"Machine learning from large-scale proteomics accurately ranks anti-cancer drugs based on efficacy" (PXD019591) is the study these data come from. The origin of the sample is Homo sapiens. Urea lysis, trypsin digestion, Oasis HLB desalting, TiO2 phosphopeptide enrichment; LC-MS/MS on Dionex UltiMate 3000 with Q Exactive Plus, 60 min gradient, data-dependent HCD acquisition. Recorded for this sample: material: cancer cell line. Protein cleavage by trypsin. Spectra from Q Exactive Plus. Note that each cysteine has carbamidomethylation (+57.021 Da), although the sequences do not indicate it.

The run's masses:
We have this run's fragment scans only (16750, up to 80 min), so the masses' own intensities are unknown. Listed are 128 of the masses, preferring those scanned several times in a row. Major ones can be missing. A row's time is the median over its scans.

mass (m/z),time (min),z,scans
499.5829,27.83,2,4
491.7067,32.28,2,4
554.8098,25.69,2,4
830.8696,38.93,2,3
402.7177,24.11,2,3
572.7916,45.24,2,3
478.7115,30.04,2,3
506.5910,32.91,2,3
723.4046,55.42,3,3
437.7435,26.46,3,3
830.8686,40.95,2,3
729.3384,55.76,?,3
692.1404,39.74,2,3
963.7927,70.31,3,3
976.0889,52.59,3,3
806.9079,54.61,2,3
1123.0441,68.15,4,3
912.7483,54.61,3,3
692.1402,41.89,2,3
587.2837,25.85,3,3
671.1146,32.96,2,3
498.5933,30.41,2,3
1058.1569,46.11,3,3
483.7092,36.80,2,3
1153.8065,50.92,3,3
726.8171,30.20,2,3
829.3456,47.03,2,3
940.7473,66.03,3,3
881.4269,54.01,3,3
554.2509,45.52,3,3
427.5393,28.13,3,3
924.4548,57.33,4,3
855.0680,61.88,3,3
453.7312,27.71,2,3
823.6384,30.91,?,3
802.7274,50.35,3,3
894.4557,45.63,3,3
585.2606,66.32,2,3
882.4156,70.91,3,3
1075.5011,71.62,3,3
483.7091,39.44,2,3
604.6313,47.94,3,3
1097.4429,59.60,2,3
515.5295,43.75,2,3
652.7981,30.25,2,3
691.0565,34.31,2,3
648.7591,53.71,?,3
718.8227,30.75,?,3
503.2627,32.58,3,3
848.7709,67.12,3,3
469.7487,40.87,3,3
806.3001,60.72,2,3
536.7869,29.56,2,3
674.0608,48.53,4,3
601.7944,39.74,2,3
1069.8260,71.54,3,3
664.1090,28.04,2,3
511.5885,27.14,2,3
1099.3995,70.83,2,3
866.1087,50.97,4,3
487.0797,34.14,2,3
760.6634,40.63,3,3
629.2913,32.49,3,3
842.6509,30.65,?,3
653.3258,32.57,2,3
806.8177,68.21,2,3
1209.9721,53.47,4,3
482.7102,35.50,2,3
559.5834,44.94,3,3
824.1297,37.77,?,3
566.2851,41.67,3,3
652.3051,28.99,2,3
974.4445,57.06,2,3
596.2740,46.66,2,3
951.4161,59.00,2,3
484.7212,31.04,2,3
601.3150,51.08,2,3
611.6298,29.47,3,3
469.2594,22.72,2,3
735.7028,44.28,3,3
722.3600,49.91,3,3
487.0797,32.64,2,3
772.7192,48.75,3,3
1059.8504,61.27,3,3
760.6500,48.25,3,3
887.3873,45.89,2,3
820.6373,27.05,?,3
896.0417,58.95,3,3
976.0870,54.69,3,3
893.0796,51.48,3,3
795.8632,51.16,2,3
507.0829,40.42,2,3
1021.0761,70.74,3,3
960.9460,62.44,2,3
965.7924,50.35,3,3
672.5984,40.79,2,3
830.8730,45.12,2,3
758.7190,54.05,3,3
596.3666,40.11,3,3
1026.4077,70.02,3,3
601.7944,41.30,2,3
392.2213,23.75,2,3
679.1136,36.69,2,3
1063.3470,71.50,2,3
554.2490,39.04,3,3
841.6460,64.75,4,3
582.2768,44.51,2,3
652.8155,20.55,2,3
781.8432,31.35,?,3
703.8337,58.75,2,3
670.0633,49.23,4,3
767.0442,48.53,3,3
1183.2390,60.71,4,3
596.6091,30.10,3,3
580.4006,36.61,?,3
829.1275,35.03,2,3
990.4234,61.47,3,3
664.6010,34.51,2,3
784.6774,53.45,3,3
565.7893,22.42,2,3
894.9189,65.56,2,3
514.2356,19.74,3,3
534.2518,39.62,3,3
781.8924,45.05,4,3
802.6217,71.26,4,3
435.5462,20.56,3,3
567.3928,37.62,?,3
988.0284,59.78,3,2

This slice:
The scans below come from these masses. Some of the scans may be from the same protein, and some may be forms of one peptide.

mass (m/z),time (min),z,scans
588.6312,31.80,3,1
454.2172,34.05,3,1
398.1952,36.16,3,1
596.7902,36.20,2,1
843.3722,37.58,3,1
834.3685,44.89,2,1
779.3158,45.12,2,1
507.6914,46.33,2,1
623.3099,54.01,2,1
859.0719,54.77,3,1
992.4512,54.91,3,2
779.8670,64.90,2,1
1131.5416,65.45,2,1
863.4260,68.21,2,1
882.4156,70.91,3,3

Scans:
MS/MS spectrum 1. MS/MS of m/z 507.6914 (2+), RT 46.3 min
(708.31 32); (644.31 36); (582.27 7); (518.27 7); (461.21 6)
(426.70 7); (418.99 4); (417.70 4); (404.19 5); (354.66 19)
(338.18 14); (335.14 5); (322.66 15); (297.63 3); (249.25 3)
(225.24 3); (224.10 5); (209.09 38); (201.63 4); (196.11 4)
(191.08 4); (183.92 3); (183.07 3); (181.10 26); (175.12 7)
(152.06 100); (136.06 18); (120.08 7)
Assigned peaks:
175.12  y1
181.10  a2
191.08  b2-H2O
209.09  b2
335.14  b4-H3PO4
338.18  y2
354.66  y6-H3PO4++
518.27  y4-CH4SO
582.27  y4
708.31  y6-H3PO4
Candidate sequences:
* (pyro)-QPGS(ph)PM(ox)YR (almost certain)
Protein: Ubiquitin carboxyl-terminal hydrolase 36 (USP36, Q9P275)

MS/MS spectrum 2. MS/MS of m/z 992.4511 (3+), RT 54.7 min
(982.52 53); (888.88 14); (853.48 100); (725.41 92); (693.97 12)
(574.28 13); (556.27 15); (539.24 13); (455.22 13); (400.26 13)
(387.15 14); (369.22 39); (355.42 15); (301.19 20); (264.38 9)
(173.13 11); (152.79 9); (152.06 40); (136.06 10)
Assigned peaks:
301.19  y3
387.15  internal-DAAE
400.26  y4
455.22  b5-H2O
556.27  b6-H2O
574.28  b6
725.41  y7
853.48  y9
982.52  y10
Candidate sequences:
* TGSVQTPPDLES(ph)SEEVDAAEGAPEVVGPK (less likely)
* TGSVQTPPDLESS(ph)EEVDAAEGAPEVVGPK (less likely)
These differ only in where the modification sits.
Protein: Protein ITPRID2 (ITPRID2, P28290), if the peptide is right

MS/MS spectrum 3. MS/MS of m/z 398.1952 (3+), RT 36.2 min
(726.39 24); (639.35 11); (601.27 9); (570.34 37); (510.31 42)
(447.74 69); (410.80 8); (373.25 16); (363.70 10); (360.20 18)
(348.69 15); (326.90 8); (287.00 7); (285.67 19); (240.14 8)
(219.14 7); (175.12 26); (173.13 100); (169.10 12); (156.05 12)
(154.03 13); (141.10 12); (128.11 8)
Assigned peaks:
173.13  a2
175.12  y1
363.70  y6++
373.25  y3
447.74  y8-H3PO4++
510.31  y4
639.35  y5
726.39  y6
Candidate sequences:
* SIS(ph)VSEHVVR (highly likely)
Protein: Tuberin (TSC2, P49815)

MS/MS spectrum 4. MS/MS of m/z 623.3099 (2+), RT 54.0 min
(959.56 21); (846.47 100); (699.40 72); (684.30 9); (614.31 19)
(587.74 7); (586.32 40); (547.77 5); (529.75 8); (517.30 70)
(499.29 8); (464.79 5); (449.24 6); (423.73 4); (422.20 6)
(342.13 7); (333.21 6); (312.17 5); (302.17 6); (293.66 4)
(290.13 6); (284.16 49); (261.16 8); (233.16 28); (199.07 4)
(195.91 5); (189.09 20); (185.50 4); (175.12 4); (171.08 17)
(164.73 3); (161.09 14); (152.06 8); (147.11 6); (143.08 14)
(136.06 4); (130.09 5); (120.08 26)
Assigned peaks:
120.08  immonium F
130.09  y1-NH3
147.11  y1
161.09  a2
171.08  b2-H2O
189.09  b2
233.16  internal-IF-CO
261.16  internal-IF
284.16  b3-H2O
293.66  y6-H3PO4++
302.17  b3
333.21  y3
423.73  y8-H3PO4++
449.24  b4
499.29  y5-H2O
517.30  y5
586.32  y6-H3PO4
614.31  p-H2O++
684.30  y6
699.40  y7-H3PO4
846.47  y8-H3PO4
959.56  y9-H3PO4
Candidate sequences:
* STIFIS(ph)PSSVK (almost certain)
Protein: Protein ITPRID2 (ITPRID2, P28290)

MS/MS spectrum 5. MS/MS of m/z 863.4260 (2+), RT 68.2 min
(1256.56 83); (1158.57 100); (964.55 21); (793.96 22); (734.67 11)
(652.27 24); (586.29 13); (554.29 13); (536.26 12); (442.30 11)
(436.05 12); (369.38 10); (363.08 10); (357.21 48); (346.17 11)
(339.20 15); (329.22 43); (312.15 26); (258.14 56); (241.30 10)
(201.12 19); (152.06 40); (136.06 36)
Assigned peaks:
201.12  b2
258.14  b3
329.22  a4
339.20  b4-H2O
346.17  internal-PFT
357.21  b4
586.29  y6-H3PO4
1158.57  y11-H3PO4
1256.56  y11
Candidate sequences:
* SLGVLPFTLNSGS(ph)PEK (more likely than not)
* SLGVLPFTLNS(ph)GSPEK (less likely)
These differ only in where the modification sits.
Protein: Condensin-2 complex subunit D3 (NCAPD3, P42695)

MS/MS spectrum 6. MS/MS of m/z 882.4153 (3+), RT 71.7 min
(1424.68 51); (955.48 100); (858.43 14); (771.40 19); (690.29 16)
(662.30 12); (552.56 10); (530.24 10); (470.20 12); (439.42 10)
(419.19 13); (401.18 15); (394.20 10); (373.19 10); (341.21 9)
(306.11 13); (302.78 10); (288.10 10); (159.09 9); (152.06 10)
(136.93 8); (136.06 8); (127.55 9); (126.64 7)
Assigned peaks:
159.09  immonium W
288.10  b3-H2O
306.11  b3
401.18  b4-H2O
419.19  b4
470.20  internal-PGEW
690.29  internal-PTS(ph)PQV
771.40  y7
858.43  y8
955.48  y9
1424.68  y13
Candidate sequences:
* SMSLIPTS(ph)PQVPGEWPSPEELGAR (more likely than not)
* SMSLIPT(ph)SPQVPGEWPSPEELGAR (less likely)
These differ only in where the modification sits.
Protein: Protein Smaug homolog 2 (SAMD4B, Q5PRF9)

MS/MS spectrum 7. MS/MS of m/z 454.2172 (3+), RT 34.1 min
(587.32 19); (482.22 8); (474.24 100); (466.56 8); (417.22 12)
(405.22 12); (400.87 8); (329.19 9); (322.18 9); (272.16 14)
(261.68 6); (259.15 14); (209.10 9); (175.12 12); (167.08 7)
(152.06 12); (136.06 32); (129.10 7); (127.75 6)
Assigned peaks:
175.12  y1
209.10  b2
322.18  b3
405.22  b4-H2O
417.22  y4
474.24  y5
587.32  y6
Candidate sequences:
* HALTS(ph)PSLGGQGR (more likely than not)
* HALTSPS(ph)LGGQGR (less likely)
* HALT(ph)SPSLGGQGR (less likely)
These differ only in where the modification sits.
Protein: Protein Smaug homolog 2 (SAMD4B, Q5PRF9)

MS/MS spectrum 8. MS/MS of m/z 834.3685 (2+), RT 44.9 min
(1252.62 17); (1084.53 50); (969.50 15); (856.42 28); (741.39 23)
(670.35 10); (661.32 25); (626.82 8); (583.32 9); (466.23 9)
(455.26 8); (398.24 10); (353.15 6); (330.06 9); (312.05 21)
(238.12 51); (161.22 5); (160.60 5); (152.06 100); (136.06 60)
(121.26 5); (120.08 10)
Assigned peaks:
120.08  immonium F
398.24  y4
455.26  y5
583.32  y7
626.82  y14++
661.32  y15-H3PO4++
670.35  y8
741.39  y9
856.42  y10
969.50  y11
1084.53  y12
1252.62  y14
Candidate sequences:
* FTS(ph)PADLDASGAGPGPK (highly likely)
Protein: Isoform 3 of Guanine nucleotide exchange factor VAV2 (VAV2, P52735-3) (or a close relative)

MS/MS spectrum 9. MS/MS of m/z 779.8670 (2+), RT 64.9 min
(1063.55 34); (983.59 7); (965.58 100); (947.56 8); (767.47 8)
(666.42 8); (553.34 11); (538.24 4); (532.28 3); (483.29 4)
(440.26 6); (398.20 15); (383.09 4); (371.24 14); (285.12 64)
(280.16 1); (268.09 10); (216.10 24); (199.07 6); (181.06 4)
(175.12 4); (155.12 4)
Assigned peaks:
175.12  y1
199.07  b2-NH3
216.10  b2
285.12  b3-H3PO4
371.24  y3
383.09  b3
398.20  b4-H3PO4
440.26  y4-H3PO4
483.29  y9-H3PO4++
532.28  y9++
538.24  y4
553.34  y5-H3PO4
666.42  y6-H3PO4
767.47  y7-H3PO4
965.58  y9-H3PO4
1063.55  y9
Candidate sequences:
* SQS(ph)LPTTLLS(ph)PVR (almost certain)
Protein: Protein ITPRID2 (ITPRID2, P28290)

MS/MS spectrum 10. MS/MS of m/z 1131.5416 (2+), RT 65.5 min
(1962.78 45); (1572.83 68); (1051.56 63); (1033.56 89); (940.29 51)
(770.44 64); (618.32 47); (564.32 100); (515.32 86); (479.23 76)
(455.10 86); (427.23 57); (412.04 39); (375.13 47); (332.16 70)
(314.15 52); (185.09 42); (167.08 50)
Assigned peaks:
314.15  internal-PSF-H2O
332.16  internal-PSF
427.23  b4-H2O
479.23  internal-PSFF
515.32  y5
770.44  y8
1033.56  y11-H2O
1051.56  y11
Candidate sequences:
* IPSFFPS(ph)PEEPPSPSAPSIAK (less likely)
* IPSFFPSPEEPPS(ph)PSAPSIAK (less likely)
* IPS(ph)FFPSPEEPPSPSAPSIAK (less likely)
These differ only in where the modification sits.
Protein: A-kinase anchor protein 13 (AKAP13, Q12802), if the peptide is right

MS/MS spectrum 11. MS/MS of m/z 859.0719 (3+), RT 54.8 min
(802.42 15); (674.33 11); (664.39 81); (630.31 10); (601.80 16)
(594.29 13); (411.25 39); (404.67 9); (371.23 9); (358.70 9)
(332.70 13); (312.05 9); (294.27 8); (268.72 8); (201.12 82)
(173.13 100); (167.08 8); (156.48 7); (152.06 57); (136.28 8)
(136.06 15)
Assigned peaks:
173.13  a2
201.12  b2
332.70  y6++
371.23  b4
411.25  y3
664.39  y6
Candidate sequences:
* SLLGLDSGELQSGPESSSS(ph)PGVHVR (less likely)
* SLLGLDSGELQSGPES(ph)SSSPGVHVR (less likely)
* SLLGLDSGELQSGPESS(ph)SSPGVHVR (less likely)
* SLLGLDSGELQS(ph)GPESSSSPGVHVR (less likely)
These differ only in where the modification sits.
Protein: Tuberin (TSC2, P49815), if the peptide is right

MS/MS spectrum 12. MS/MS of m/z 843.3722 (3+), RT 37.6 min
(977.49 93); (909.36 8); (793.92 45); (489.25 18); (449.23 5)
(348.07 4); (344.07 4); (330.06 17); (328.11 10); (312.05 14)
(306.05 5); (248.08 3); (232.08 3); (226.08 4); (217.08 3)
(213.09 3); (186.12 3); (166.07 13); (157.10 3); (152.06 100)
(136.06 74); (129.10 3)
Assigned peaks:
129.10  y1-H2O
186.12  b2
328.11  internal-PDD
449.23  y4
489.25  y10++
909.36  b8
977.49  y10
Candidate sequences:
* GKLS(ph)AEENPDDSEVPSSSGINSTK (about even)
* GKLSAEENPDDS(ph)EVPSSSGINSTK (less likely)
These differ only in where the modification sits.
Protein: General transcription factor 3C polypeptide 3 (GTF3C3, Q9Y5Q9), if the peptide is right

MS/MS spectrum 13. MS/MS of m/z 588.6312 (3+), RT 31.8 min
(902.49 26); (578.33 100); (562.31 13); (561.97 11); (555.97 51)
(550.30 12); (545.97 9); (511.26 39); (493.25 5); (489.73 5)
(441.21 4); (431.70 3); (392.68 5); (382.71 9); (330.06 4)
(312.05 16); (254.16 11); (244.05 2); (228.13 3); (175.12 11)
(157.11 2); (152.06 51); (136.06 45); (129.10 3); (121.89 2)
Assigned peaks:
157.11  y1-H2O
175.12  y1
254.16  b2
382.71  b7-H3PO4++
431.70  b7++
511.26  b5-H3PO4
555.97  p-H3PO4+++
578.33  y10++
902.49  y8
Candidate sequences:
* RPTSS(ph)PRPTSSELLR (highly likely)
Protein: Protein FAM83B (FAM83B, Q5T0W9)

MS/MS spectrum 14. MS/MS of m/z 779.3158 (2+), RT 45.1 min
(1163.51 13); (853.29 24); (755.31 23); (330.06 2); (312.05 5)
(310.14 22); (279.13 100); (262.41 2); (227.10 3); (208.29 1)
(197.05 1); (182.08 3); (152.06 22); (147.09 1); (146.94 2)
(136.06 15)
Assigned peaks:
182.08  y1
227.10  internal-PE
279.13  y2
755.31  b7-H3PO4
853.29  b7
Candidate sequences:
* HS(ph)YAGEQPETVPY (more likely than not)
* HSY(ph)AGEQPETVPY (less likely)
These differ only in where the modification sits.
Protein: Protein FAM83B (FAM83B, Q5T0W9), if the peptide is right

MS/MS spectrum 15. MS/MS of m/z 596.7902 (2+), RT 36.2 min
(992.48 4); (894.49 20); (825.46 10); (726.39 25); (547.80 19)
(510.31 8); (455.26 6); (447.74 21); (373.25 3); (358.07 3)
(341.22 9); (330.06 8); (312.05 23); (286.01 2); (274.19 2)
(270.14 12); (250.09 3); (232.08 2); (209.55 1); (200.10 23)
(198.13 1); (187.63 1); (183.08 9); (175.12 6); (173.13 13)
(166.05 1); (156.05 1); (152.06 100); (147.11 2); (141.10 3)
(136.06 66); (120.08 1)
Same neutral mass as scan 3, in a different charge state and at about the same time. The peaks in common include that scan's y1, y3, y4 and y6.
Assigned peaks:
173.13  a2
175.12  y1
270.14  b3-H3PO4
274.19  y2
373.25  y3
447.74  y8-H3PO4++
510.31  y4
547.80  p-H3PO4++
726.39  y6
825.46  y7
Candidate sequences:
* SIS(ph)VSEHVVR (highly likely)
* S(ph)ISVSEHVVR (less likely)
These differ only in where the modification sits.
Protein: Tuberin (TSC2, P49815)

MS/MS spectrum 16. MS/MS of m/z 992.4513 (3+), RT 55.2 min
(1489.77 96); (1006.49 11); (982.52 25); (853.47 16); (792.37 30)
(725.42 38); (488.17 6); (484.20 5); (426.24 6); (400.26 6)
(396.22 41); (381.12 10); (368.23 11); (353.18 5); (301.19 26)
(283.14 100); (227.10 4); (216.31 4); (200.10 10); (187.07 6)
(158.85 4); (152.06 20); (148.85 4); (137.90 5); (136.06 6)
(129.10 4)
Assigned peaks:
129.10  y1-H2O
301.19  y3
400.26  y4
725.42  y7
853.47  y9
982.52  y10
Candidate sequences:
* TGSVQT(ph)PPDLESSEEVDAAEGAPEVVGPK (less likely)
* TGS(ph)VQTPPDLESSEEVDAAEGAPEVVGPK (less likely)
* T(ph)GSVQTPPDLESSEEVDAAEGAPEVVGPK (less likely)
These differ only in where the modification sits.
Protein: Protein ITPRID2 (ITPRID2, P28290), if the peptide is right

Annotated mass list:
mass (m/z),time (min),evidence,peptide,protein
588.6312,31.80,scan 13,RPTSS(ph)PRPTSSELLR,FAM83B
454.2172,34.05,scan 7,HALTS(ph)PSLGGQGR (site uncertain),SAMD4B
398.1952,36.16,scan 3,SIS(ph)VSEHVVR,TSC2
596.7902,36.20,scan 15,SIS(ph)VSEHVVR (site uncertain),TSC2
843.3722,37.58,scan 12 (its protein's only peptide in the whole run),GKLS(ph)AEENPDDSEVPSSSGINSTK (uncertain),"GTF3C3, if the peptide is right (rests on one peptide)"
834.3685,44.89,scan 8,FTS(ph)PADLDASGAGPGPK,VAV2 (or a close relative)
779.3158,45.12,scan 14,HS(ph)YAGEQPETVPY (uncertain),"FAM83B, if the peptide is right"
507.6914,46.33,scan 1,(pyro)-QPGS(ph)PM(ox)YR,USP36
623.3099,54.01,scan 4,STIFIS(ph)PSSVK,ITPRID2
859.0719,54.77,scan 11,SLLGLDSGELQSGPESSSS(ph)PGVHVR (only a guess),"TSC2, if the peptide is right"
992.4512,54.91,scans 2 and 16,TGSVQT(ph)PPDLESSEEVDAAEGAPEVVGPK (only a guess),"ITPRID2, if the peptide is right"
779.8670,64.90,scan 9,SQS(ph)LPTTLLS(ph)PVR,ITPRID2
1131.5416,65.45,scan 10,IPSFFPS(ph)PEEPPSPSAPSIAK (only a guess),"AKAP13, if the peptide is right"
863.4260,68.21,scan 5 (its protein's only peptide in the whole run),SLGVLPFTLNSGS(ph)PEK (site uncertain),NCAPD3 (rests on one peptide)
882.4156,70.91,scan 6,SMSLIPTS(ph)PQVPGEWPSPEELGAR (site uncertain),SAMD4B

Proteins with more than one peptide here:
- Scans 4 and 9: 2 peptides of Protein ITPRID2 (ITPRID2, P28290). These scans cover residues 737-749 and 798-808 of its 1259 residues. Scans 2 and 16 may belong here too.
- Scans 6 and 7: 2 peptides of Protein Smaug homolog 2 (SAMD4B, Q5PRF9). These scans cover residues 236-259 and 603-615 of its 694 residues.